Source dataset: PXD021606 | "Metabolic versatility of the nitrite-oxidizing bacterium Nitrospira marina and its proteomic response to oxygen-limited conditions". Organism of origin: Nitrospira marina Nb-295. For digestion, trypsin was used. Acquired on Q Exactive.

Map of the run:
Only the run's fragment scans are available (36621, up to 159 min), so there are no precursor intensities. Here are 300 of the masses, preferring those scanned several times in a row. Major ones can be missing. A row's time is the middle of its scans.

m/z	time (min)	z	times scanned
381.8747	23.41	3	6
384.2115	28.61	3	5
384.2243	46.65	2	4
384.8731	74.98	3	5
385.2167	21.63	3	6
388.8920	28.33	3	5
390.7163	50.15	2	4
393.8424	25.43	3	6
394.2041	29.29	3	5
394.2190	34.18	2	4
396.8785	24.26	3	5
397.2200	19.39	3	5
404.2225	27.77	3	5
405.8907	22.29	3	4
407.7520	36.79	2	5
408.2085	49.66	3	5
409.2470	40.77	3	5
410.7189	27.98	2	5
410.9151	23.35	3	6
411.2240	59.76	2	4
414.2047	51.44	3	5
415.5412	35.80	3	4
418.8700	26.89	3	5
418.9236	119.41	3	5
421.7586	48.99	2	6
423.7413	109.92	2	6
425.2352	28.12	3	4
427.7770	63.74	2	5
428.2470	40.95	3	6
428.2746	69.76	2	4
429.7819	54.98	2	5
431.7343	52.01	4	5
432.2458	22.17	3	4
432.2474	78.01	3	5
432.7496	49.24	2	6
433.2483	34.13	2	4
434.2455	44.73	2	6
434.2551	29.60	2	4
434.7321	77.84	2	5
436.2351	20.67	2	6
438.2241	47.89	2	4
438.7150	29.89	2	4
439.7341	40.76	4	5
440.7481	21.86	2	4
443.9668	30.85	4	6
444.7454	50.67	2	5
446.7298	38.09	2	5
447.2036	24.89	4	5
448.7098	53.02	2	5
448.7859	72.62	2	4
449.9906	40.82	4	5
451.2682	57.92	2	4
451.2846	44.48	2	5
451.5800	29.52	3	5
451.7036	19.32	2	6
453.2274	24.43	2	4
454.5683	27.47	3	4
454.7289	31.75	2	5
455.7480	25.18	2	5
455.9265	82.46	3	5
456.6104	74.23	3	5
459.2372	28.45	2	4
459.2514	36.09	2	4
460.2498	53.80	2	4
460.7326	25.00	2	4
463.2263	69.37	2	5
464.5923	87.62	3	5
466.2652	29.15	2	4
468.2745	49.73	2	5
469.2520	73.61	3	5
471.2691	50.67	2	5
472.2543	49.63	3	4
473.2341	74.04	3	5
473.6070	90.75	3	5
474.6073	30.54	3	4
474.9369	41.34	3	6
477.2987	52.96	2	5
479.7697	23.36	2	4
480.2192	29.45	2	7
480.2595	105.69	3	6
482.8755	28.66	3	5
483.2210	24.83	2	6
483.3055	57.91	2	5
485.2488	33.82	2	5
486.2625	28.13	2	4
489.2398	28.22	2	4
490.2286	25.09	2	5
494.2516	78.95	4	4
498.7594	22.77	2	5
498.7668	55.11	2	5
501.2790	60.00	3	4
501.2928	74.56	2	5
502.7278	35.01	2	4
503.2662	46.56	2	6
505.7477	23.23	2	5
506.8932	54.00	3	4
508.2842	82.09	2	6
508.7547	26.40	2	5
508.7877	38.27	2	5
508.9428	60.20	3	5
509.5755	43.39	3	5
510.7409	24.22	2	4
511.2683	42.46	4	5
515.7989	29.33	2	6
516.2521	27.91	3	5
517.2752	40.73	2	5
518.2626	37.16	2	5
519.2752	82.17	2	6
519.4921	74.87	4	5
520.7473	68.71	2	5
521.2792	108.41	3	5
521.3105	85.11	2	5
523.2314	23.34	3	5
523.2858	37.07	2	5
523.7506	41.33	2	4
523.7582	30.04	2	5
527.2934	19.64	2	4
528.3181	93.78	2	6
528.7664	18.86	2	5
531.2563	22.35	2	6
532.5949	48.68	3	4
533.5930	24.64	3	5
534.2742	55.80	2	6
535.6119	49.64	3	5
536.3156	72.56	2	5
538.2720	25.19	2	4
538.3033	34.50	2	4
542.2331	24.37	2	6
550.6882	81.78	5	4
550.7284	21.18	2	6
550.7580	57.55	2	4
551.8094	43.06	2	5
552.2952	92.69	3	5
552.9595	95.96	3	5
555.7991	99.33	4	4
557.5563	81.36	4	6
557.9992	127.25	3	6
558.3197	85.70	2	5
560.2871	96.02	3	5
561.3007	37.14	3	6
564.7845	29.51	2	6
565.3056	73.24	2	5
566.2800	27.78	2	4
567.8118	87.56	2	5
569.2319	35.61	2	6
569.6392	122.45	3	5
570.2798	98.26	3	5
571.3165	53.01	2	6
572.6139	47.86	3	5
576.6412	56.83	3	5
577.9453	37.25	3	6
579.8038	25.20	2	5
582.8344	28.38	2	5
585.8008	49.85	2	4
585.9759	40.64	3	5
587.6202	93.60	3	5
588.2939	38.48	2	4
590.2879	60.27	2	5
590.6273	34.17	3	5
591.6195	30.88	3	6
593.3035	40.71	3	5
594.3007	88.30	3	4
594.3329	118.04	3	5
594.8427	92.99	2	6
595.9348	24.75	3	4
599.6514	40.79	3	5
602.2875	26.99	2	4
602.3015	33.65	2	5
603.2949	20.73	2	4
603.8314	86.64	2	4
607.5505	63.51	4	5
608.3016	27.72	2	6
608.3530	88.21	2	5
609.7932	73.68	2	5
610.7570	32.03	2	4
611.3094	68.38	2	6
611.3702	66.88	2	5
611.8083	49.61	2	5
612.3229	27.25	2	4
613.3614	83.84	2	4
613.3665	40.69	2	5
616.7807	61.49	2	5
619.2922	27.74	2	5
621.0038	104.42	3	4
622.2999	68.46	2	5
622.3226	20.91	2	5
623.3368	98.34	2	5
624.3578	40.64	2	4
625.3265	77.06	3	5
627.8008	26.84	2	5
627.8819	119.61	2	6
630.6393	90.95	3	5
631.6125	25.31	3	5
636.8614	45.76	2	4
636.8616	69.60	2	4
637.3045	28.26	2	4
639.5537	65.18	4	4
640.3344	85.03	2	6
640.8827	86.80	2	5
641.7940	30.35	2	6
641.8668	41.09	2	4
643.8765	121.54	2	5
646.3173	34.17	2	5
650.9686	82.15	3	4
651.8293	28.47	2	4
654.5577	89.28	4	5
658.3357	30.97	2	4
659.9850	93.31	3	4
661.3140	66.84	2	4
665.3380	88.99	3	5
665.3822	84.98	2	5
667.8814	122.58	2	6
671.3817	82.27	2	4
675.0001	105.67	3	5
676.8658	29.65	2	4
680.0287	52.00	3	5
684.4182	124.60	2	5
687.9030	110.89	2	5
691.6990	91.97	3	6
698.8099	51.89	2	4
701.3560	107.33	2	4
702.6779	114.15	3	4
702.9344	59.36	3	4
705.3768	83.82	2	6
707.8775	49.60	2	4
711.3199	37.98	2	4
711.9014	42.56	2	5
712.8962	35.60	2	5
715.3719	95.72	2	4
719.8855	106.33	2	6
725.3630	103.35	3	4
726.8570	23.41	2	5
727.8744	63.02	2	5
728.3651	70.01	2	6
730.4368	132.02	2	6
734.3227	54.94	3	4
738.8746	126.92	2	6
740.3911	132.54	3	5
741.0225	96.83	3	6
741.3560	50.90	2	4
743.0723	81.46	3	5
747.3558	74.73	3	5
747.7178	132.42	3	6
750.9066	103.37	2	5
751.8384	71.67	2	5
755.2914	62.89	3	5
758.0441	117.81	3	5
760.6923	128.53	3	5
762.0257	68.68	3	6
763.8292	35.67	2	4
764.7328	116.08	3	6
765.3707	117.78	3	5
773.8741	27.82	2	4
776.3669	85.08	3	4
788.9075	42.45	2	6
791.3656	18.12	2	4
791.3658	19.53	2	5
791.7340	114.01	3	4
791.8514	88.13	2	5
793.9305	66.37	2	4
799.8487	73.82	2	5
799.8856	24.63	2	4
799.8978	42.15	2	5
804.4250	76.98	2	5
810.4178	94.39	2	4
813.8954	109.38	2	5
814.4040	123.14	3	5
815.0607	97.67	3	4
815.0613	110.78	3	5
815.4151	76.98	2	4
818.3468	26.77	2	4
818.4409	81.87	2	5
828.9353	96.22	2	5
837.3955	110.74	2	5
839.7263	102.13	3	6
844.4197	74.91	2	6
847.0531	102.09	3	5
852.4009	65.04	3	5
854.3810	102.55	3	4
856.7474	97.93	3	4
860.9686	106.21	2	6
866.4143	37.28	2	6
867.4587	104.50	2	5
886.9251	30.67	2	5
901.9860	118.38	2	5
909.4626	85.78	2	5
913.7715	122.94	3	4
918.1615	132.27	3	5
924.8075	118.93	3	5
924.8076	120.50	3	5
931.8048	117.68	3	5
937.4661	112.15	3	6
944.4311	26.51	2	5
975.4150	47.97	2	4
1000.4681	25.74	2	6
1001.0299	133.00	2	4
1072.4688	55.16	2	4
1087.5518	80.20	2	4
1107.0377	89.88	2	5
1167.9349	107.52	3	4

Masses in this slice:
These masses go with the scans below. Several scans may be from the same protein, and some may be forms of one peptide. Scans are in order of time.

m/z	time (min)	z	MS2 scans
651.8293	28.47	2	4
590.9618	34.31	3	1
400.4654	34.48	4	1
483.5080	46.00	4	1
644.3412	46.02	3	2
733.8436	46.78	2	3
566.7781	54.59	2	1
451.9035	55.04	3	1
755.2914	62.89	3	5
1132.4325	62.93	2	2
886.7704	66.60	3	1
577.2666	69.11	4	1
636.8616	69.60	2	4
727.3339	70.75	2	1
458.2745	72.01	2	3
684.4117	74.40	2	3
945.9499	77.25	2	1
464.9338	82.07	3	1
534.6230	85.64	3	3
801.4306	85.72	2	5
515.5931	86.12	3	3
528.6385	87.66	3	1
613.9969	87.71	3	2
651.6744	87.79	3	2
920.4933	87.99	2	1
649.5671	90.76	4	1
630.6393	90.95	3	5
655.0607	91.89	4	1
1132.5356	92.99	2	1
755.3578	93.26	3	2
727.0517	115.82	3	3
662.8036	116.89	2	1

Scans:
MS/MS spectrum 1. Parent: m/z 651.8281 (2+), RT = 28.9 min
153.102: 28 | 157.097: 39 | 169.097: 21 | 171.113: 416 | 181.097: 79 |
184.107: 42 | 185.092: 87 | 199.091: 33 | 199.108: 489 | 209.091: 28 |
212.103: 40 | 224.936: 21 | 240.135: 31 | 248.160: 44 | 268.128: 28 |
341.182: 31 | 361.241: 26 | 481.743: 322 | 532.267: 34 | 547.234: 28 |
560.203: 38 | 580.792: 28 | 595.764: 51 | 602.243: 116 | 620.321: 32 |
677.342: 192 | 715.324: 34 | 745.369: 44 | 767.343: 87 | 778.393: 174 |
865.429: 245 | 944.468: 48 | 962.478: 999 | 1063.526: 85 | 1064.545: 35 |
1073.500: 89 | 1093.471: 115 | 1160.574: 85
Putative IDs: unidentified

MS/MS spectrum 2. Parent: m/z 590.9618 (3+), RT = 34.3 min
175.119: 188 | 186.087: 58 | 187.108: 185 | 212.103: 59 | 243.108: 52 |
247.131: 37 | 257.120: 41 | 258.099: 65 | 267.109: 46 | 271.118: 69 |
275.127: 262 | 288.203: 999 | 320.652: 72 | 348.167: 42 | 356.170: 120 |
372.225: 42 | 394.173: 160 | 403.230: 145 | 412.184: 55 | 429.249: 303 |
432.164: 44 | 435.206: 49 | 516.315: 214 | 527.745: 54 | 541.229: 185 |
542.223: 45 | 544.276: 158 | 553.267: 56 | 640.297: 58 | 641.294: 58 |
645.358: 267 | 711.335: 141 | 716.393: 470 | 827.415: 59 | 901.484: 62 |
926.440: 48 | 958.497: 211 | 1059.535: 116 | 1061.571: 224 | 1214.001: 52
Putative IDs: no confident match

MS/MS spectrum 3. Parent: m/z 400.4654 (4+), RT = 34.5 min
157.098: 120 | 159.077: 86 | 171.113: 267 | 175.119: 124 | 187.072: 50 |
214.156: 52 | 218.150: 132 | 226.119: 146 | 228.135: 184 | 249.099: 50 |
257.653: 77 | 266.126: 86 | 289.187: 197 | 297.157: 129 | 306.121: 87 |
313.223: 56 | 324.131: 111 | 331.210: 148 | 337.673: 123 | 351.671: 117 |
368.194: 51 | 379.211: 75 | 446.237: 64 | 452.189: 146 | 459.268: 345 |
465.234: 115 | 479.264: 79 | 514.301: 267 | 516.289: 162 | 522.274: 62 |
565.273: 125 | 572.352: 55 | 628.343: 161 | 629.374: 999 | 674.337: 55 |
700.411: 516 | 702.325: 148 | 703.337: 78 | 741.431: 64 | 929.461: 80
Putative IDs:
#1 GVGEHQLHINPQAAK [tentative]
#2 GVGEHQIHINPQAAK [tentative]
Mass alone cannot separate the I and L versions.
Protein: Putative Nitrite oxidoreductase, alpha subunit (NITMOv2_4534, A0A0K2GIY8, Nitrospira moscoviensis)
Ions assigned for the leading candidate: 218.150: y2; 289.187: y3; 514.301: y5; 257.653: y5++; 628.343: y6; 741.431: y7; 157.098: b2

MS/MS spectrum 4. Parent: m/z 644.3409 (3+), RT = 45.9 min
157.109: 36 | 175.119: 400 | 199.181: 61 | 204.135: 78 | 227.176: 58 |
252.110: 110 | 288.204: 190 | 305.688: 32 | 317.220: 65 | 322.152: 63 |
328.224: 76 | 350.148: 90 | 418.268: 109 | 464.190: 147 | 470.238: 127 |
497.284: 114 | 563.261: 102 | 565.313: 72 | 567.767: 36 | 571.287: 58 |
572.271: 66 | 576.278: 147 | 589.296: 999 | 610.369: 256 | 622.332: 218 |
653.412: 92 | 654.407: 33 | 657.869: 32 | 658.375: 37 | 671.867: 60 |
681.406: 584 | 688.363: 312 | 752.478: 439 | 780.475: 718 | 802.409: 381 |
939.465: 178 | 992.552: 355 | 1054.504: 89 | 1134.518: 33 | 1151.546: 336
Putative IDs:
#1 RPAATLAVPDHNVPTTDR [firm]
Protein: 3-isopropylmalate dehydratase large subunit (leuC, A0A0K2GK01, Nitrospira moscoviensis)
Ions assigned: 175.119: y1; 589.296: y5; 688.363: y6; 802.409: y7; 939.465: y8; 470.238: y8++; 1054.504: y9; 1151.546: y10; 576.278: y10++; 497.284: b5; 610.369: b6; 305.688: b6++; 681.406: b7; 780.475: b8; 992.552: b10; 565.313: b11++; 622.332: b12++; 671.867: b13++; 157.109: y1-H2O; 571.287: y5-H2O; 572.271: y5-NH3; 1134.518: y10-NH3; 567.767: y10-NH3++; 653.412: a7; 752.478: a8; 252.110: int. HN; 350.148: int. PDH; 464.190: int. PDHN; 563.261: int. PDHNV

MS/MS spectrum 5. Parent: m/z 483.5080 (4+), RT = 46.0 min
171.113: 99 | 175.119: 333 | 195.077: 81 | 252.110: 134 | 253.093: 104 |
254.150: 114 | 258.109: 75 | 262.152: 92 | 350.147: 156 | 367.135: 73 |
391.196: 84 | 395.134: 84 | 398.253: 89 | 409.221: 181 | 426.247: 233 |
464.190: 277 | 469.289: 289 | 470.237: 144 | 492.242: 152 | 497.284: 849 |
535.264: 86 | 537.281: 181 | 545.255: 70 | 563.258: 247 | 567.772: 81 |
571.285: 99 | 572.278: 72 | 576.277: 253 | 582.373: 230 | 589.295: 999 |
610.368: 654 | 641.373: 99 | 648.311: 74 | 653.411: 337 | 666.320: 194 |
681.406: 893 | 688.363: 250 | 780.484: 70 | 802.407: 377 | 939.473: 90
The same neutral mass as scan 4, in a different charge state and at about the same time. Recurring here: that scan's b7, y1, y5, y6, y7, y8, y8++ and y10++.
Putative IDs:
#1 RPAATLAVPDHNVPTTDR [firm]
Protein: 3-isopropylmalate dehydratase large subunit (leuC, A0A0K2GK01, Nitrospira moscoviensis)
Ions assigned: 175.119: y1; 391.196: y3; 492.242: y4; 589.295: y5; 688.363: y6; 802.407: y7; 939.473: y8; 470.237: y8++; 576.277: y10++; 497.284: b5; 610.368: b6; 681.406: b7; 571.285: y5-H2O; 469.289: a5; 582.373: a6; 653.411: a7; 171.113: int. AV; 252.110: int. HN; 253.093: int. DH; 350.147: int. PDH; 367.135: int. DHN; 464.190: int. PDHN; 563.258: int. PDHNV

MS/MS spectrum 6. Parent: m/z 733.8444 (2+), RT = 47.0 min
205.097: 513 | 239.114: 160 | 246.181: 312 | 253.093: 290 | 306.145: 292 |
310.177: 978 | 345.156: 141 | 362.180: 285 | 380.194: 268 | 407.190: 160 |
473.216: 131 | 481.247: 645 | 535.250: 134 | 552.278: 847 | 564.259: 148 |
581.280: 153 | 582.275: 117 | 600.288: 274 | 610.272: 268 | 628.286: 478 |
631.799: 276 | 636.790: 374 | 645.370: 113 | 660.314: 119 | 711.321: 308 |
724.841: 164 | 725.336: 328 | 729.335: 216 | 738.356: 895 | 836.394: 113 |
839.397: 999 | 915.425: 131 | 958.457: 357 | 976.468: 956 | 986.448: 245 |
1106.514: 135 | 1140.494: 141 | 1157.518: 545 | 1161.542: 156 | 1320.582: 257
Putative IDs:
#1 FGTGQHTWAGNYK [firm]
Protein: Putative Nitrite oxidoreductase, alpha subunit (NITMOv2_4534, A0A0K2GIY8, Nitrospira moscoviensis)
Ions assigned: 310.177: y2; 481.247: y4; 552.278: y5; 738.356: y6; 839.397: y7; 976.468: y8; 1161.542: y10; 581.280: y10++; 631.799: y11++; 660.314: y12++; 205.097: b2; 306.145: b3; 628.286: b6; 729.335: b7; 915.425: b8; 986.448: b9; 1157.518: b11; 1320.582: b12; 407.190: y3-NH3; 535.250: y5-NH3; 958.457: y8-H2O; 345.156: b4-H2O; 473.216: b5-H2O; 610.272: b6-H2O; 711.321: b7-H2O; 1140.494: b11-NH3; 600.288: a6; 724.841: precursor-H2O++; 725.336: precursor-NH3++; 239.114: int. HT

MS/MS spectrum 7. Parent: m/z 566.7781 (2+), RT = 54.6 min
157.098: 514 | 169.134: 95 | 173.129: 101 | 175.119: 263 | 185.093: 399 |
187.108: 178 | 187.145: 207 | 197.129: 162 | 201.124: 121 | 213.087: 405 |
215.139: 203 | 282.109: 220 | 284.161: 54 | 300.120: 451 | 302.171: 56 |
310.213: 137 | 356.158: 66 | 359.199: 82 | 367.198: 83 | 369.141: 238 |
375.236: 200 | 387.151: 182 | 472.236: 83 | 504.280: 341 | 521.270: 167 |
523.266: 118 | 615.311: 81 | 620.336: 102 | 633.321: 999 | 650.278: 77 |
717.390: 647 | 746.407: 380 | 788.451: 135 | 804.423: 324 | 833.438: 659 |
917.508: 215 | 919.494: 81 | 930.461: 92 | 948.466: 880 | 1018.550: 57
Putative IDs: no reliable match

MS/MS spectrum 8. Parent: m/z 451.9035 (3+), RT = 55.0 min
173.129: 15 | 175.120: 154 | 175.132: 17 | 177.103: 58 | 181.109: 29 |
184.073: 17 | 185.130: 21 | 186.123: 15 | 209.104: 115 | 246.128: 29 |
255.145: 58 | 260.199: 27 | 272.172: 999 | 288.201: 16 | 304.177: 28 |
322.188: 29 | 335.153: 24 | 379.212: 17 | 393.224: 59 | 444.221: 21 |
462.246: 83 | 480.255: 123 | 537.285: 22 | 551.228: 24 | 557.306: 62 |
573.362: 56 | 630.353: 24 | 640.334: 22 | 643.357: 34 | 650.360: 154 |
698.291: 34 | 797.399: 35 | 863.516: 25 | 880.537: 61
Putative IDs:
#1 HAIASLGM[Oxidation]IGDPR [firm]
Protein: HEAT repeat domain-containing protein (NSPZN2_11467, A0ABM8QUN7, Nitrospira defluvii)
Ions assigned: 175.120: y1; 272.172: y2; 444.221: y4; 557.306: y5; 209.104: b2; 322.188: b3; 393.224: b4; 480.255: b5; 650.360: b7; 797.399: b8; 255.145: y2-NH3; 304.177: b3-H2O; 462.246: b5-H2O; 181.109: a2; 185.130: int. AI

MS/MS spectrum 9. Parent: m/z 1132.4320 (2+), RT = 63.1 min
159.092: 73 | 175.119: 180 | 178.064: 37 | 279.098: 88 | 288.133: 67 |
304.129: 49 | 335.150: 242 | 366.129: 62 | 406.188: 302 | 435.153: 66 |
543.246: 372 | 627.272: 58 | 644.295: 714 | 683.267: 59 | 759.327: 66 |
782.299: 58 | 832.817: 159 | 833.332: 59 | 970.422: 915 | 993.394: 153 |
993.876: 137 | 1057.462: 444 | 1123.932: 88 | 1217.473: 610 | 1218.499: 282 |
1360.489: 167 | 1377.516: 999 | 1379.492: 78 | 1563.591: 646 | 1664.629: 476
Putative IDs:
#1 YDSSFTWC[Carbamidomethyl]C[Carbamidomethyl]SPNDTHAC[Carbamidomethyl]R [firm]
Protein: Putative Nitrite oxidoreductase, alpha subunit (NITMOv2_4534, A0A0K2GIY8, Nitrospira moscoviensis)
Ions assigned: 175.119: y1; 335.150: y2; 406.188: y3; 543.246: y4; 644.295: y5; 759.327: y6; 970.422: y8; 1057.462: y9; 1217.473: y10; 1377.516: y11; 1563.591: y12; 782.299: y12++; 1664.629: y13; 832.817: y13++; 993.394: y16++; 279.098: b2; 366.129: b3; 627.272: y5-NH3; 1360.489: y11-NH3; 435.153: b4-H2O; 683.267: b6-H2O; 1123.932: precursor-NH3++; 288.133: int. TW; 159.092: imm(W)

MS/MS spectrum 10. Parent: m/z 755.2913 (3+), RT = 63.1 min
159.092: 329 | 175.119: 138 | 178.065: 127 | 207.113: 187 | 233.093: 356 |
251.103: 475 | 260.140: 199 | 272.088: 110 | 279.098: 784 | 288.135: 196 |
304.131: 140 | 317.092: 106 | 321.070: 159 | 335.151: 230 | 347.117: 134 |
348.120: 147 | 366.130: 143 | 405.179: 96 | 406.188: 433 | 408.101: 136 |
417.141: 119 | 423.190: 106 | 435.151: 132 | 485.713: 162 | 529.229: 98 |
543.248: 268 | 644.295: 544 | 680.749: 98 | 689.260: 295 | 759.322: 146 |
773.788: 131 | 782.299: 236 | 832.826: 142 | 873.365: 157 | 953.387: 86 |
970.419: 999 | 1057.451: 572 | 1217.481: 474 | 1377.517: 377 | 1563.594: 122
Same neutral mass as scan 9, in a different charge state and at about the same time. The peaks in common include that scan's y6, y8, y9, y10, y11, y12, y12++ and y13++.
Putative IDs:
#1 YDSSFTWC[Carbamidomethyl]C[Carbamidomethyl]SPNDTHAC[Carbamidomethyl]R [firm]
Protein: Putative Nitrite oxidoreductase, alpha subunit (NITMOv2_4534, A0A0K2GIY8, Nitrospira moscoviensis)
Ions assigned: 175.119: y1; 335.151: y2; 406.188: y3; 543.248: y4; 644.295: y5; 759.322: y6; 873.365: y7; 970.419: y8; 485.713: y8++; 1057.451: y9; 529.229: y9++; 1217.481: y10; 1377.517: y11; 689.260: y11++; 1563.594: y12; 782.299: y12++; 832.826: y13++; 279.098: b2; 366.130: b3; 953.387: y8-NH3; 680.749: y11-NH3++; 773.788: y12-NH3++; 348.120: b3-H2O; 435.151: b4-H2O; 251.103: a2; 260.140: int. TW-CO; 288.135: int. TW; 321.070: int. C[Carbamidomethyl]C[Carbamidomethyl]; 347.117: int. WC[Carbamidomethyl]; 408.101: int. C[Carbamidomethyl]C[Carbamidomethyl]S; 423.190: int. SSFT; 159.092: imm(W)

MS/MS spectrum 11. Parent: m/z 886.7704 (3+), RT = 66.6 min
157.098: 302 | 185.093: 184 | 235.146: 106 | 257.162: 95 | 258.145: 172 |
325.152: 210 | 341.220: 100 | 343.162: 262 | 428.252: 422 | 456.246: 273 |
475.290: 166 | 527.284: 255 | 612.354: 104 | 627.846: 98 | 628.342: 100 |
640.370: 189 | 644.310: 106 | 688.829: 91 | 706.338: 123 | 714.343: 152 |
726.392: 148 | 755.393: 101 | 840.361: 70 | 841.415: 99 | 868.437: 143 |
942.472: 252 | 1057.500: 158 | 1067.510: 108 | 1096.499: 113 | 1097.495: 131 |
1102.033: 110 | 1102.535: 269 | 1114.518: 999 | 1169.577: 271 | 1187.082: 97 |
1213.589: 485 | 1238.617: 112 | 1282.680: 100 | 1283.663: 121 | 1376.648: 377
Putative IDs:
#1 SPTGIAVDKDGNIYVADTDNHSIQK [good]
Protein: Putative NHL repeat protein (NIDE1420, B3U4K9, Nitrospira defluvii)
Ions assigned: 475.290: y4; 612.354: y5; 726.392: y6; 841.415: y7; 942.472: y8; 1057.500: y9; 1102.033: y20++; 1187.082: y22++; 185.093: b2; 343.162: b4; 456.246: b5; 527.284: b6; 257.162: y2-H2O; 325.152: b4-H2O; 157.098: a2; 258.145: a3; 428.252: a5; 341.220: int. GIAV; 1102.535: y20++ 13C

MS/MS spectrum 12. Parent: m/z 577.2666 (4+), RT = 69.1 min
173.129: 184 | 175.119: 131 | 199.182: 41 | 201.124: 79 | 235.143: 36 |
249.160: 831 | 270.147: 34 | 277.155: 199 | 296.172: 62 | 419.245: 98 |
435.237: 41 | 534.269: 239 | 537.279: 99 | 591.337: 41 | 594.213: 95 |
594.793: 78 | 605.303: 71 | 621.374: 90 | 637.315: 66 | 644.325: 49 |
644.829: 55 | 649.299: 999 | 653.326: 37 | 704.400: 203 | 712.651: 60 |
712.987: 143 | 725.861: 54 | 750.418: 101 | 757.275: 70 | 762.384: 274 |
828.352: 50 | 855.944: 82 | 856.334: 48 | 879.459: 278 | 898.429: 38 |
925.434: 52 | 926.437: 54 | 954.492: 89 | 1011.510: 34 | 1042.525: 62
Putative IDs:
#1 GINDGDYVYVDGNPVDRPYR plus a sodium ion in place of a proton (+21.982 Da), site not determined [good]
Protein: Putative Nitrite oxidoreductase, alpha subunit (NITMOv2_4534, A0A0K2GIY8, Nitrospira moscoviensis)
Ions assigned: 175.119: y1; 435.237: y3; 591.337: y4; 296.172: y4++; 537.279: y9++; 594.793: y10++; 644.325: y11++; 725.861: y12++; 712.651: y18+++; 594.213: b6; 757.275: b7; 644.829: y11++ 13C; 712.987: y18+++ 13C

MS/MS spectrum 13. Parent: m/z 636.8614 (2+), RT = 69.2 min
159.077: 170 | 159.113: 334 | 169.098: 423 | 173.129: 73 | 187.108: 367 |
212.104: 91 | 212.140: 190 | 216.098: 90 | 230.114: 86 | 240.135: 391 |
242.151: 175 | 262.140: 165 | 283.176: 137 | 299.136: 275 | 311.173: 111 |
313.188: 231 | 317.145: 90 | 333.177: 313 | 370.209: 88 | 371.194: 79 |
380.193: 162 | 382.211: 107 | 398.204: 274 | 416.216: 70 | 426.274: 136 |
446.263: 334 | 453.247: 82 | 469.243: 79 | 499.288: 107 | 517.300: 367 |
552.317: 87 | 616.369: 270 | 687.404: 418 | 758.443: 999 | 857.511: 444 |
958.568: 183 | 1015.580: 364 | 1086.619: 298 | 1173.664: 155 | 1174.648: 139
Putative IDs: no peptide assigned

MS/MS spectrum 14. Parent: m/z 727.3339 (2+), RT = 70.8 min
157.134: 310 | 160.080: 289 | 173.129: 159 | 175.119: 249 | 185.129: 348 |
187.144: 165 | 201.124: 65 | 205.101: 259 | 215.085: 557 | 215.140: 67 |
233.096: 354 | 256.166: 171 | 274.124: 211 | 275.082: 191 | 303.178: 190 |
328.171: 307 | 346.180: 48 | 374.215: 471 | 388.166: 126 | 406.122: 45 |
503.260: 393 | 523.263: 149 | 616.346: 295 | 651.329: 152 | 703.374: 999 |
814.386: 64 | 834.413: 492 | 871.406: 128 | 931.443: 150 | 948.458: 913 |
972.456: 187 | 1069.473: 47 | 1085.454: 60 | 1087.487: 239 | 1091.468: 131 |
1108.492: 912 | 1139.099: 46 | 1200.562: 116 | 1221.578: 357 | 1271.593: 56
Putative IDs:
#1 MTLC[Carbamidomethyl]NMSIEAGAR [firm]
Protein: 3-isopropylmalate dehydratase large subunit (leuC, A0A0K2GK01, Nitrospira moscoviensis)
Ions assigned: 175.119: y1; 303.178: y3; 374.215: y4; 503.260: y5; 616.346: y6; 703.374: y7; 834.413: y8; 948.458: y9; 1108.492: y10; 1221.578: y11; 233.096: b2; 346.180: b3; 931.443: y9-NH3; 1091.468: y10-NH3; 215.085: b2-H2O; 328.171: b3-H2O; 205.101: a2; 173.129: int. SI-CO; 187.144: int. TL-CO; 201.124: int. SI; 215.140: int. TL; 274.124: int. LC[Carbamidomethyl]; 275.082: int. C[Carbamidomethyl]N; 388.166: int. LC[Carbamidomethyl]N; 406.122: int. C[Carbamidomethyl]NM

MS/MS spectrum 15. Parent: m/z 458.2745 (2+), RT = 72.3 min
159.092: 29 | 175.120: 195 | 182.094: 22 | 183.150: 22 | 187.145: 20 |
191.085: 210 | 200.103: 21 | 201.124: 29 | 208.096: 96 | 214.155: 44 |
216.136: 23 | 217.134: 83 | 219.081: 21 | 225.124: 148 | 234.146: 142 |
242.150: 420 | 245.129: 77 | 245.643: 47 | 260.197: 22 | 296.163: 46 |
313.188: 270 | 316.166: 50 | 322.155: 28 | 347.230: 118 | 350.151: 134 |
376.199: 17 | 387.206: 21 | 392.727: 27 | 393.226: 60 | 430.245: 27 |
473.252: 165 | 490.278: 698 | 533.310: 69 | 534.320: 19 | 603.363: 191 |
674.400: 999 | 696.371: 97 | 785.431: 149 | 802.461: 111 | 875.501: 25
Putative IDs:
#1 LQALPFAR [firm]
Protein: RNA polymerase-binding transcription factor DksA (NITMOv2_2359, A0A0K2GD30, Nitrospira moscoviensis)
Ions assigned: 175.120: y1; 393.226: y3; 490.278: y4; 245.643: y4++; 603.363: y5; 674.400: y6; 802.461: y7; 242.150: b2; 313.188: b3; 376.199: y3-NH3; 473.252: y4-NH3; 785.431: y7-NH3; 225.124: b2-NH3; 296.163: b3-NH3; 214.155: a2; 200.103: int. QA; 217.134: int. PF-CO; 245.129: int. PF; 316.166: int. PFA

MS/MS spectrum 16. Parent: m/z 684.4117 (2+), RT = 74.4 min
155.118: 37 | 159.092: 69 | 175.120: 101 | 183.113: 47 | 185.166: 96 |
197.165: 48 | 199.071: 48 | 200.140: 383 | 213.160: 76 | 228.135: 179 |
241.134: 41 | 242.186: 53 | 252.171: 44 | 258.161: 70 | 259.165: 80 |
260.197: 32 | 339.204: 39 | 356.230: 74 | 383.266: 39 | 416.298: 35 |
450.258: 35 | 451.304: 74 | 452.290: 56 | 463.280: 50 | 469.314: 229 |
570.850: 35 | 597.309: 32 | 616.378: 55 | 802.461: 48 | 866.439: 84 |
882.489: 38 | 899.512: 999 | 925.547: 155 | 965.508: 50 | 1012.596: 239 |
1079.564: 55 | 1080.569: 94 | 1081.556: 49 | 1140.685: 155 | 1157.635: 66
Putative IDs:
#1 NIKLPWAEIKR [firm]
Protein: a variant or close relative of Putative Nitrite oxidoreductase, alpha subunit (NITMOv2_4534, A0A0K2GIY8, Nitrospira moscoviensis)
Ions assigned: 175.120: y1; 416.298: y3; 616.378: y5; 802.461: y6; 899.512: y7; 450.258: y7++; 1012.596: y8; 1140.685: y9; 570.850: y9++; 228.135: b2; 356.230: b3; 469.314: b4; 882.489: y7-NH3; 339.204: b3-NH3; 451.304: b4-H2O; 452.290: b4-NH3; 200.140: a2; 242.186: int. IK; 597.309: int. PWAEI; 159.092: imm(W)

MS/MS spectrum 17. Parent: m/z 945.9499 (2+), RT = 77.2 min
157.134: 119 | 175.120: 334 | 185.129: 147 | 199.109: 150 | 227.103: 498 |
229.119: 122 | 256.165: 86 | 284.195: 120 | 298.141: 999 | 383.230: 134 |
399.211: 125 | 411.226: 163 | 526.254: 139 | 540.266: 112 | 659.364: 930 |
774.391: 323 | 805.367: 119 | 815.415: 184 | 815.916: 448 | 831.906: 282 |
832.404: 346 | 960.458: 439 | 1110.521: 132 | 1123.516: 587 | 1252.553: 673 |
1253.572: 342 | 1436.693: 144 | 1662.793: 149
Putative IDs:
#1 VEPEAIEYGEN[Deamidated]FISHR [firm]
Protein: Nitrate oxidoreductase subunit alpha (NSPZN2_180002, A0ABM8RCL4, Nitrospira defluvii)
Ions assigned: 175.120: y1; 399.211: y3; 659.364: y5; 774.391: y6; 960.458: y8; 1123.516: y9; 1252.553: y10; 1436.693: y12; 1662.793: y14; 831.906: y14++; 229.119: b2; 526.254: b5; 157.134: int. AI-CO; 185.129: int. AI; 199.109: int. EP-CO; 227.103: int. EP; 298.141: int. PEA; 411.226: int. PEAI; 540.266: int. PEAIE; 832.404: y14++ 13C

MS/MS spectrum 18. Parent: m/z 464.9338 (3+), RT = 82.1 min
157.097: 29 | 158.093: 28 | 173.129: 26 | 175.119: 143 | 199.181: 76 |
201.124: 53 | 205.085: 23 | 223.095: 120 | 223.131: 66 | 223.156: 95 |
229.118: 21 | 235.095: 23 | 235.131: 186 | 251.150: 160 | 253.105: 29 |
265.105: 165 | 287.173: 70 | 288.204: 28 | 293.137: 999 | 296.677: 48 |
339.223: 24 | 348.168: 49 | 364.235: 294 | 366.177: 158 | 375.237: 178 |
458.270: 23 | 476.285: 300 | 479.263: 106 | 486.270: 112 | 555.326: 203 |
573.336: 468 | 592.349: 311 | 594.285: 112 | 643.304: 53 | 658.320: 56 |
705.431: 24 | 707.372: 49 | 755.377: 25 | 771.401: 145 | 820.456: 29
Putative IDs: none found

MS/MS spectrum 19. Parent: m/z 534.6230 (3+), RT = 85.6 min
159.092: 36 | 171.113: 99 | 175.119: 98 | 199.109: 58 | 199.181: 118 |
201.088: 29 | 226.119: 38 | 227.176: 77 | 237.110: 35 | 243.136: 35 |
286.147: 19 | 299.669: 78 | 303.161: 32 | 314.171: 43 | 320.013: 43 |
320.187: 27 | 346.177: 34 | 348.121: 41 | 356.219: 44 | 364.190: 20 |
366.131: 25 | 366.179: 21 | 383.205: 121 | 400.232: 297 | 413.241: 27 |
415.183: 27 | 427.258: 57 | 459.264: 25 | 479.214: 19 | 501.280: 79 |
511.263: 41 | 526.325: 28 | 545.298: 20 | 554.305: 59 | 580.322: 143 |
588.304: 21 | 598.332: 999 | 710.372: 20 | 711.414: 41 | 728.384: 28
Putative IDs:
#1 LLDAVDTYIPTPQR [firm]
Protein: Elongation factor Tu (tufB, A0A0K2G9S8, Nitrospira moscoviensis)
Ions assigned: 175.119: y1; 400.232: y3; 501.280: y4; 598.332: y5; 299.669: y5++; 711.414: y6; 227.176: b2; 413.241: b4; 728.384: b7; 383.205: y3-NH3; 580.322: y5-H2O; 710.372: b7-H2O; 199.181: a2; 171.113: int. AV; 199.109: int. PT; 226.119: int. PQ; 479.214: int. VDTY

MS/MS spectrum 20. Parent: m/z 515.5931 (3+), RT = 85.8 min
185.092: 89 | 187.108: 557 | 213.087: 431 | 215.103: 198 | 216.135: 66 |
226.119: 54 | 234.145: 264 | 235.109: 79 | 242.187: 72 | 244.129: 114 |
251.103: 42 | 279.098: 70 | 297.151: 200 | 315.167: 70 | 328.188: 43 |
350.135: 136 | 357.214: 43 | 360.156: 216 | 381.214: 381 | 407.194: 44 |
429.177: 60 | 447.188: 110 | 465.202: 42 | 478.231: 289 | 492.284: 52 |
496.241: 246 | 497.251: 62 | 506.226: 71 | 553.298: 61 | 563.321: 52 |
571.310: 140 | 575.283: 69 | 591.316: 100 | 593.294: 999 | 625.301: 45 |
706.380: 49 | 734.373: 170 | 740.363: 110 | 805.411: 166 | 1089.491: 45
Putative IDs:
#1 DVIADYKFPDFSK [firm]
Protein: a variant or close relative of Putative Nitrite oxidoreductase, alpha subunit (NITMOv2_4534, A0A0K2GIY8, Nitrospira moscoviensis)
Ions assigned: 234.145: y2; 381.214: y3; 496.241: y4; 593.294: y5; 297.151: y5++; 740.363: y6; 215.103: b2; 328.188: b3; 805.411: b7; 216.135: y2-H2O; 478.231: y4-H2O; 575.283: y5-H2O; 187.108: a2; 185.092: int. PD-CO; 213.087: int. PD; 235.109: int. FS; 251.103: int. DY-CO; 279.098: int. DY; 350.135: int. ADY; 360.156: int. FPD; 407.194: int. DYK; 447.188: int. PDFS

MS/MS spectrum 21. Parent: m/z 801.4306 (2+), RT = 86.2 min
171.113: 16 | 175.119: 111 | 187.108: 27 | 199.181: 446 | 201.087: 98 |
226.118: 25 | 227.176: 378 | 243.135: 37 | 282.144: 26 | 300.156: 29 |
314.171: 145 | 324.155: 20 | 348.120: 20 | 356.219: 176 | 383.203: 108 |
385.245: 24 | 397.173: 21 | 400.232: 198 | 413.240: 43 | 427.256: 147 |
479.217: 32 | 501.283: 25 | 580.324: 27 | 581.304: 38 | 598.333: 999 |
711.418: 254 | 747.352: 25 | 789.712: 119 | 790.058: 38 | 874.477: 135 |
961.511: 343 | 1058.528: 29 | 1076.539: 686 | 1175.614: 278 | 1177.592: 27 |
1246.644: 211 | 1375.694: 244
The same neutral mass as scan 19, in a different charge state. The peaks in common include that scan's b2, b4, y1, y3, y4, y5 and y6.
Putative IDs:
#1 LLDAVDTYIPTPQR [firm]
Protein: Elongation factor Tu (tufB, A0A0K2G9S8, Nitrospira moscoviensis)
Ions assigned: 175.119: y1; 400.232: y3; 501.283: y4; 598.333: y5; 711.418: y6; 874.477: y7; 1375.694: y12; 227.176: b2; 413.240: b4; 383.203: y3-NH3; 580.324: y5-H2O; 581.304: y5-NH3; 199.181: a2; 385.245: a4; 171.113: int. AV; 226.118: int. PQ; 300.156: int. LDA; 479.217: int. VDTY

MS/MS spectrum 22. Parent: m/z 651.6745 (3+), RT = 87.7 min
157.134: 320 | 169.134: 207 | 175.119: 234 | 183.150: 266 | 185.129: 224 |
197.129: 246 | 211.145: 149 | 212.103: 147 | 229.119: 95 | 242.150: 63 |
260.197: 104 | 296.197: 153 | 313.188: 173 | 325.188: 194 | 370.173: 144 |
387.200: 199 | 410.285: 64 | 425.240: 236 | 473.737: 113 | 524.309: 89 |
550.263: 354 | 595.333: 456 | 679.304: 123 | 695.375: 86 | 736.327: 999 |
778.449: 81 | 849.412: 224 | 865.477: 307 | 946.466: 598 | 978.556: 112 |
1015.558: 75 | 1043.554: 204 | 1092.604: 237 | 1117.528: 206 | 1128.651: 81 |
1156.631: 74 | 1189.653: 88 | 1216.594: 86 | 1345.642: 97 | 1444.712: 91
Putative IDs:
#1 ALQPVVEVGNPLGEYPDR [firm]
Protein: Putative Nitrite oxidoreductase, alpha subunit (NITMOv2_4534, A0A0K2GIY8, Nitrospira moscoviensis)
Ions assigned: 175.119: y1; 387.200: y3; 550.263: y4; 679.304: y5; 736.327: y6; 849.412: y7; 946.466: y8; 473.737: y8++; 1117.528: y10; 1216.594: y11; 1345.642: y12; 1444.712: y13; 185.129: b2; 313.188: b3; 370.173: y3-NH3; 157.134: a2; 169.134: int. PV-CO; 183.150: int. PL-CO; 197.129: int. PV; 211.145: int. PL; 212.103: int. NP; 229.119: int. VE; 242.150: int. LQ; 296.197: int. PVV; 325.188: int. QPV; 425.240: int. PVVE; 524.309: int. PVVEV

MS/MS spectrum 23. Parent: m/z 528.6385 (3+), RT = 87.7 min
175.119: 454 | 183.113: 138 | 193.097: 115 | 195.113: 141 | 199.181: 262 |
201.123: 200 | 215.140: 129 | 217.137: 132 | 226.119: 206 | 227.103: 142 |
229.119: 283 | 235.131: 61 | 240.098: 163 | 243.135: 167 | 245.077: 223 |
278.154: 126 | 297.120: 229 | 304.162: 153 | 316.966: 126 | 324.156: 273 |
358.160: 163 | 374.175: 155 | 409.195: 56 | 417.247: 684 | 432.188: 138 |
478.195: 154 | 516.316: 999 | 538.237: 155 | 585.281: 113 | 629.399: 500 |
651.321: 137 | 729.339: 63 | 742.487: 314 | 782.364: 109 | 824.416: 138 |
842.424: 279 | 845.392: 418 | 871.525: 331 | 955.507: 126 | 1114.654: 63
Putative IDs:
#1 LDDIQKELDLLLR [good]
#2 LDDIQKELLDLLR [speculative]
The order of two neighbouring residues is in doubt.
Protein: Uncharacterized protein (NIDE1287, D8PCT1, Nitrospira defluvii)
Ions assigned for the leading candidate: 175.119: y1; 629.399: y5; 742.487: y6; 871.525: y7; 229.119: b2; 585.281: b5; 842.424: b7; 955.507: b8; 824.416: b7-H2O; 201.123: a2; 358.160: int. ELD

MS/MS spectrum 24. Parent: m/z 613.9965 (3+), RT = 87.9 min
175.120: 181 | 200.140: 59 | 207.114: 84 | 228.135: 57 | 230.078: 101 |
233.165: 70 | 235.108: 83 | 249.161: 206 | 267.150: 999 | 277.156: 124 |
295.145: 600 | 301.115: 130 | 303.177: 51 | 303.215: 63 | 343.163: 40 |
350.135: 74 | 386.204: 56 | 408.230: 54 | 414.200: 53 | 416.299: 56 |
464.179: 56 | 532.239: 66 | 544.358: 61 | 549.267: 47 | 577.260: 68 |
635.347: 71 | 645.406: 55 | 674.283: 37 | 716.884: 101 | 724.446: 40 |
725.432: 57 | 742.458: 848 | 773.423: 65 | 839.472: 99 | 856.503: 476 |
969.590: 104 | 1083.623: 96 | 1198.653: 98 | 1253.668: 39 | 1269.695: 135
Putative IDs:
#1 FFLYADNLNPTQLKR [firm]
Protein: Gamma-glutamylcyclotransferase (NITMOv2_1740, A0A0K2GB37, Nitrospira moscoviensis)
Ions assigned: 175.120: y1; 303.215: y2; 416.299: y3; 544.358: y4; 645.406: y5; 742.458: y6; 856.503: y7; 969.590: y8; 1083.623: y9; 1198.653: y10; 1269.695: y11; 635.347: y11++; 716.884: y12++; 773.423: y13++; 295.145: b2; 408.230: b3; 200.140: y3-NH3++; 724.446: y6-H2O; 725.432: y6-NH3; 839.472: y7-NH3; 267.150: a2; 207.114: int. YA-CO; 228.135: int. NL; 230.078: int. DN; 235.108: int. YA; 249.161: int. LY-CO; 277.156: int. LY; 301.115: int. ADN; 343.163: int. DNL; 350.135: int. YAD; 414.200: int. ADNL; 464.179: int. YADN

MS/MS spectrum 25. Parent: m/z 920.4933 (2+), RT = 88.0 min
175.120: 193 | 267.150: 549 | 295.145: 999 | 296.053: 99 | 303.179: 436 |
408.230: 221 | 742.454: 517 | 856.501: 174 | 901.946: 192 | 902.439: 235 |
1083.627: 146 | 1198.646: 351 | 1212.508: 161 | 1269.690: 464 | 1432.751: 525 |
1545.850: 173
Same neutral mass as scan 24, at another charge and at about the same time. The peaks in common include scan 24's b2, b3, y1, y6, y7, y9, y10 and y11.
Putative IDs:
#1 FFLYADNLNPTQLKR [firm]
Protein: Gamma-glutamylcyclotransferase (NITMOv2_1740, A0A0K2GB37, Nitrospira moscoviensis)
Ions assigned: 175.120: y1; 742.454: y6; 856.501: y7; 1083.627: y9; 1198.646: y10; 1269.690: y11; 1432.751: y12; 1545.850: y13; 295.145: b2; 408.230: b3; 267.150: a2

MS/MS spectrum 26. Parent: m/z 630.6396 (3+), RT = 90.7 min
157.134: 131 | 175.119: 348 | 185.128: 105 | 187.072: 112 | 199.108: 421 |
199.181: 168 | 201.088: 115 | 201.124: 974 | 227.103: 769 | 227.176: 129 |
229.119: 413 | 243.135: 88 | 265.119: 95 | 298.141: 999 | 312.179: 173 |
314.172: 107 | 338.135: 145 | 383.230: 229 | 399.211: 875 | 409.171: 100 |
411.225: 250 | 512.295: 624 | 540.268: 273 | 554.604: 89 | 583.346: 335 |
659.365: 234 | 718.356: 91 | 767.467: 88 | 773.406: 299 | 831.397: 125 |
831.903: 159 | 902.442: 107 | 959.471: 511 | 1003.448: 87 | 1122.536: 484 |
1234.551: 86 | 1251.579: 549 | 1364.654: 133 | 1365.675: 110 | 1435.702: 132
Compared with scan 17, this peptide measures about 0.99 Da lighter. The peaks in common include that scan's b2, y1, y3 and y5. Moved by the same mass: that scan's y6 to 773.406, y8 to 959.471, y9 to 1122.536, y10 to 1251.579, y12 to 1435.702.
Putative IDs:
#1 VEPEAIEYGENFISHR [firm]
Protein: Nitrate oxidoreductase subunit alpha (NSPZN2_180002, A0ABM8RCL4, Nitrospira defluvii)
Ions assigned: 175.119: y1; 312.179: y2; 399.211: y3; 512.295: y4; 659.365: y5; 773.406: y6; 902.442: y7; 959.471: y8; 1122.536: y9; 1251.579: y10; 1364.654: y11; 1435.702: y12; 718.356: y12++; 831.397: y14++; 554.604: y14+++; 229.119: b2; 1234.551: y10-NH3; 201.124: a2; 157.134: int. AI-CO; 185.128: int. AI; 187.072: int. GE; 199.108: int. EP-CO; 201.088: int. EA; 227.103: int. EP; 243.135: int. IE; 298.141: int. PEA; 314.172: int. EAI; 411.225: int. PEAI; 540.268: int. PEAIE; 831.903: y14++ 13C

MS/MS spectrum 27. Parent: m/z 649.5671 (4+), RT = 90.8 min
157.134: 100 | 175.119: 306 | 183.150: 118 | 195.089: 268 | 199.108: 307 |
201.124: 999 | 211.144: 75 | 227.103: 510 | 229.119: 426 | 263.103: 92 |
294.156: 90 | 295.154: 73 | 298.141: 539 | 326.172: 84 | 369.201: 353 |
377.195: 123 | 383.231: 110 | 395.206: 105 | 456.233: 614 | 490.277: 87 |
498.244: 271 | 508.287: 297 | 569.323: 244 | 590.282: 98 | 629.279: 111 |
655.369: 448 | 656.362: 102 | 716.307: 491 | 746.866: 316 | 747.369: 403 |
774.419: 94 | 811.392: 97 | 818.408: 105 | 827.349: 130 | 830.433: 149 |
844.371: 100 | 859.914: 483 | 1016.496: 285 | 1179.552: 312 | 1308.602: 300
Putative IDs:
#1 LESYRVEPEAIEYGENFISH[Carbamidomethyl]R [good]
Protein: Nitrate oxidoreductase subunit alpha (NSPZN2_180002, A0ABM8RCL4, Nitrospira defluvii)
Ions assigned: 175.119: y1; 369.201: y2; 456.233: y3; 569.323: y4; 830.433: y6; 1016.496: y8; 1179.552: y9; 590.282: y9++; 1308.602: y10; 746.866: y12++; 498.244: y12+++; 811.392: y13++; 859.914: y14++; 298.141: int. PEA; 326.172: int. VEP; 377.195: int. ISH[Carbamidomethyl]-H2O; 395.206: int. ISH[Carbamidomethyl]; 747.369: y12++ 13C

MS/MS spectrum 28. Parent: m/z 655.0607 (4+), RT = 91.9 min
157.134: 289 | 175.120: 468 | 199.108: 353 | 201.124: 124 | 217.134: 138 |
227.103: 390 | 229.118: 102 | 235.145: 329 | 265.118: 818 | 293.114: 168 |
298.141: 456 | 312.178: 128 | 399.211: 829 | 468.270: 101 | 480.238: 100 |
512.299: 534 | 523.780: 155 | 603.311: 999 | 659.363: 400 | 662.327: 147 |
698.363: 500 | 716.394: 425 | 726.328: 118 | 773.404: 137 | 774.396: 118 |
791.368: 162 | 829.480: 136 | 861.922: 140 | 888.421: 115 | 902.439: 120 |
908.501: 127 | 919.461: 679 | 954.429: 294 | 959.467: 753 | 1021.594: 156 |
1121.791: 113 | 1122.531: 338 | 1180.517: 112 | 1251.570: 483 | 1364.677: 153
Putative IDs:
#1 YETYRIEPEAIEYGENFISHR at M+1 [good]
Protein: a variant or close relative of Putative Nitrite oxidoreductase, alpha subunit (NITMOv2_4534, A0A0K2GIY8, Nitrospira moscoviensis)
Ions assigned: 175.120: y1; 312.178: y2; 399.211: y3; 512.299: y4; 659.363: y5; 773.404: y6; 902.439: y7; 959.467: y8; 480.238: y8++; 1122.531: y9; 1251.570: y10; 1364.677: y11; 293.114: b2; 265.118: a2; 199.108: int. EP-CO; 201.124: int. IS; 227.103: int. EP; 298.141: int. PEA

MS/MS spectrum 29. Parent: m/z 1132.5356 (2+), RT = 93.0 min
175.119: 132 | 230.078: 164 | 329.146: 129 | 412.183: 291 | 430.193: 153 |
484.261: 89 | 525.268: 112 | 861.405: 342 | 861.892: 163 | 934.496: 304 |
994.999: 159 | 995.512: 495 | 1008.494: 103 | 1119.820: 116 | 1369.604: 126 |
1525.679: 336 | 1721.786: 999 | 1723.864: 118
Putative IDs:
#1 NDVTLPVGVC[Carbamidomethyl]C[Carbamidomethyl]DGFFVTHAR [good]
Protein: Pyruvate:ferredoxin oxidoreductase alpha subunit (forA, A0A0K2G835, Nitrospira moscoviensis)
Ions assigned: 175.119: y1; 484.261: y4; 934.496: y8; 1369.604: y11; 1525.679: y13; 1721.786: y15; 861.405: y15++; 230.078: b2; 329.146: b3; 430.193: b4; 412.183: b4-H2O; 525.268: b5-H2O

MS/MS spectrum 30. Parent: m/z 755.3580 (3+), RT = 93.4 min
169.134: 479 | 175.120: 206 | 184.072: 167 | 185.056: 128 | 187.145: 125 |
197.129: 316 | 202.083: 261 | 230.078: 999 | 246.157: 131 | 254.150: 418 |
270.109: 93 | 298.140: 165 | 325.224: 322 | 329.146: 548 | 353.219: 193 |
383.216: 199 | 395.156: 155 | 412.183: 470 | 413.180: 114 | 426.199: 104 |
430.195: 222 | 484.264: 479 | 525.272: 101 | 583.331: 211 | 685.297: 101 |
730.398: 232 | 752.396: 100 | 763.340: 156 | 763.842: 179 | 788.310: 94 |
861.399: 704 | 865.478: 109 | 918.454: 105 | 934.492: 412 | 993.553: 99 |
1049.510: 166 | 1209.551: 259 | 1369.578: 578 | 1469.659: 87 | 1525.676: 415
Same neutral mass as scan 29, at another charge and at about the same time. The peaks in common include scan 29's b3, b4, y1, y4, y8, y11, y13 and y15++.
Putative IDs:
#1 NDVTLPVGVC[Carbamidomethyl]C[Carbamidomethyl]DGFFVTHAR [firm]
Protein: Pyruvate:ferredoxin oxidoreductase alpha subunit (forA, A0A0K2G835, Nitrospira moscoviensis)
Ions assigned: 175.120: y1; 246.157: y2; 383.216: y3; 484.264: y4; 583.331: y5; 730.398: y6; 934.492: y8; 1049.510: y9; 1209.551: y10; 1369.578: y11; 685.297: y11++; 1525.676: y13; 763.340: y13++; 861.399: y15++; 230.078: b2; 329.146: b3; 430.195: b4; 412.183: b4-H2O; 202.083: a2; 169.134: int. PV-CO; 197.129: int. PV; 254.150: int. PVG; 353.219: int. PVGV; 763.842: y13++ 13C

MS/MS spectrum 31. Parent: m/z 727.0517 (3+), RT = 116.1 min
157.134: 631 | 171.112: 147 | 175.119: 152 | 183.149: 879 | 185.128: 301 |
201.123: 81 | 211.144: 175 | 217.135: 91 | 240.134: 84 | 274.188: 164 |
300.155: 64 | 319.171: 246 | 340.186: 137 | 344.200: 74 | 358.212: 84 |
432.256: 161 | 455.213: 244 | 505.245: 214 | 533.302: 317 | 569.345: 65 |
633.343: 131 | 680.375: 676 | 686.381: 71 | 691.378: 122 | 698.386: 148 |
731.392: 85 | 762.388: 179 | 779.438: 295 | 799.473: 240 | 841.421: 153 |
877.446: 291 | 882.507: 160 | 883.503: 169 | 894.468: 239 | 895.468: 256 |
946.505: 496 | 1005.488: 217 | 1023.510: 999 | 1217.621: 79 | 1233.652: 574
Putative IDs:
#1 AIDK[Methyl]PFLM[Oxidation]PIEDVFTISGR [fair]
#2 AID[Methyl]KPFLM[Oxidation]PIEDVFTISGR [speculative]
The site of the modification is ambiguous.
Protein: a variant or close relative of Elongation factor Tu (tufB, A0A0K2G9S8, Nitrospira moscoviensis)
Ions assigned for the leading candidate: 175.119: y1; 319.171: y3; 432.256: y4; 533.302: y5; 680.375: y6; 779.438: y7; 894.468: y8; 1023.510: y9; 1233.652: y11; 185.128: b2; 300.155: b3; 686.381: b6; 799.473: b7; 946.505: b8; 877.446: y8-NH3; 1005.488: y9-H2O; 882.507: b8-CH4SO; 157.134: a2; 183.149: int. PI-CO; 201.123: int. IS; 211.144: int. PI; 340.186: int. PIE; 358.212: int. PFL; 455.213: int. PIED; 505.245: int. PFLM[Oxidation]; 883.503: b8-CH4SO 13C; 895.468: y8 13C

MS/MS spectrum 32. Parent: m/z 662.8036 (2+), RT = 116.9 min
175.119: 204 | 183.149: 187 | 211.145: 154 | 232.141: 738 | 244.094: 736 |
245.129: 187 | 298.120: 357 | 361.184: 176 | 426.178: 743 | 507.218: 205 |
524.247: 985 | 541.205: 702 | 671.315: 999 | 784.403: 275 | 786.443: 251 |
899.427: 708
Putative IDs:
#1 [Gln->pyro-Glu]-QWQDLFYEGR [firm]
Protein: Acetolactate synthase (ilvI, A0A0K2G8J7, Nitrospira moscoviensis)
Ions assigned: 175.119: y1; 232.141: y2; 361.184: y3; 524.247: y4; 671.315: y5; 784.403: y6; 899.427: y7; 298.120: b2; 426.178: b3; 541.205: b4; 507.218: y4-NH3; 244.094: int. QD

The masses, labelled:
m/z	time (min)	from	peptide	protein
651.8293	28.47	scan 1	not assigned	-
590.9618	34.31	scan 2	not assigned	-
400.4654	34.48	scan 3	GVGEHQLHINPQAAK (I or L uncertain)	Putative Nitrite oxidoreductase, alpha subunit (A0A0K2GIY8)
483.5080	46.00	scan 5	RPAATLAVPDHNVPTTDR	leuC
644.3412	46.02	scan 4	RPAATLAVPDHNVPTTDR	leuC
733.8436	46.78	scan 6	FGTGQHTWAGNYK	Putative Nitrite oxidoreductase, alpha subunit (A0A0K2GIY8)
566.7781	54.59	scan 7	not assigned	-
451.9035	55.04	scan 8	HAIASLGM[Oxidation]IGDPR	HEAT repeat domain-containing protein (A0ABM8QUN7)
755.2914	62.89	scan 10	YDSSFTWC[Carbamidomethyl]C[Carbamidomethyl]SPNDTHAC[Carbamidomethyl]R	Putative Nitrite oxidoreductase, alpha subunit (A0A0K2GIY8)
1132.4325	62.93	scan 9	YDSSFTWC[Carbamidomethyl]C[Carbamidomethyl]SPNDTHAC[Carbamidomethyl]R	Putative Nitrite oxidoreductase, alpha subunit (A0A0K2GIY8)
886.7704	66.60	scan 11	SPTGIAVDKDGNIYVADTDNHSIQK	Putative NHL repeat protein (B3U4K9)
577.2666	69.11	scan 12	GINDGDYVYVDGNPVDRPYR, carrying a sodium ion in place of a proton (+21.982 Da) at an undetermined site	Putative Nitrite oxidoreductase, alpha subunit (A0A0K2GIY8)
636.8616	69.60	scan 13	not assigned	-
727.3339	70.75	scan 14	MTLC[Carbamidomethyl]NMSIEAGAR	leuC
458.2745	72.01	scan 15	LQALPFAR	RNA polymerase-binding transcription factor DksA (A0A0K2GD30)
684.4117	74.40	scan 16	NIKLPWAEIKR	a variant or close relative of Putative Nitrite oxidoreductase, alpha subunit (A0A0K2GIY8)
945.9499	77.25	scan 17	VEPEAIEYGEN[Deamidated]FISHR	Nitrate oxidoreductase subunit alpha (A0ABM8RCL4)
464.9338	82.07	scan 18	not assigned	-
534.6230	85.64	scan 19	LLDAVDTYIPTPQR	tufB
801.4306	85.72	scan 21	LLDAVDTYIPTPQR	tufB
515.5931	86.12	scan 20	DVIADYKFPDFSK	a variant or close relative of Putative Nitrite oxidoreductase, alpha subunit (A0A0K2GIY8)
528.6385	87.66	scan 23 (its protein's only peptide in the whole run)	LDDIQKELDLLLR	Uncharacterized protein (D8PCT1) (rests on one peptide)
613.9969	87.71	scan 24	FFLYADNLNPTQLKR	Gamma-glutamylcyclotransferase (A0A0K2GB37)
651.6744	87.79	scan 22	ALQPVVEVGNPLGEYPDR	Putative Nitrite oxidoreductase, alpha subunit (A0A0K2GIY8)
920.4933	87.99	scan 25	FFLYADNLNPTQLKR	Gamma-glutamylcyclotransferase (A0A0K2GB37)
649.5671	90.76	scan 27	LESYRVEPEAIEYGENFISH[Carbamidomethyl]R	Nitrate oxidoreductase subunit alpha (A0ABM8RCL4)
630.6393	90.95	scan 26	VEPEAIEYGENFISHR	Nitrate oxidoreductase subunit alpha (A0ABM8RCL4)
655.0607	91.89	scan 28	YETYRIEPEAIEYGENFISHR at M+1	a variant or close relative of Putative Nitrite oxidoreductase, alpha subunit (A0A0K2GIY8)
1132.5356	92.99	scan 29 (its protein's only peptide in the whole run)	NDVTLPVGVC[Carbamidomethyl]C[Carbamidomethyl]DGFFVTHAR	forA (rests on one peptide)
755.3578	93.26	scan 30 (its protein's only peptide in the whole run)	NDVTLPVGVC[Carbamidomethyl]C[Carbamidomethyl]DGFFVTHAR	forA (rests on one peptide)
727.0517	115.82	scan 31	AIDK[Methyl]PFLM[Oxidation]PIEDVFTISGR (site uncertain)	a variant or close relative of tufB
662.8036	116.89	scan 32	[Gln->pyro-Glu]-QWQDLFYEGR	ilvI

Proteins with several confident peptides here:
- Scans 3, 6, 9, 10, 12, 16, 20, 22 and 28: 8 peptides of Putative Nitrite oxidoreductase, alpha subunit (NITMOv2_4534, A0A0K2GIY8, Nitrospira moscoviensis) or of its close relatives.
- Scans 4, 5 and 14: 2 peptides of 3-isopropylmalate dehydratase large subunit (leuC, A0A0K2GK01, Nitrospira moscoviensis). These scans cover residues 54-71 and 218-230 of its 467 residues.
- Scans 17, 26 and 27: 2 peptides of Nitrate oxidoreductase subunit alpha (NSPZN2_180002, A0ABM8RCL4, Nitrospira defluvii). These scans cover residues 825-845 of its 1146 residues.
- Scans 19, 21 and 31: 2 peptides of Elongation factor Tu (tufB, A0A0K2G9S8, Nitrospira moscoviensis) or of its close relatives.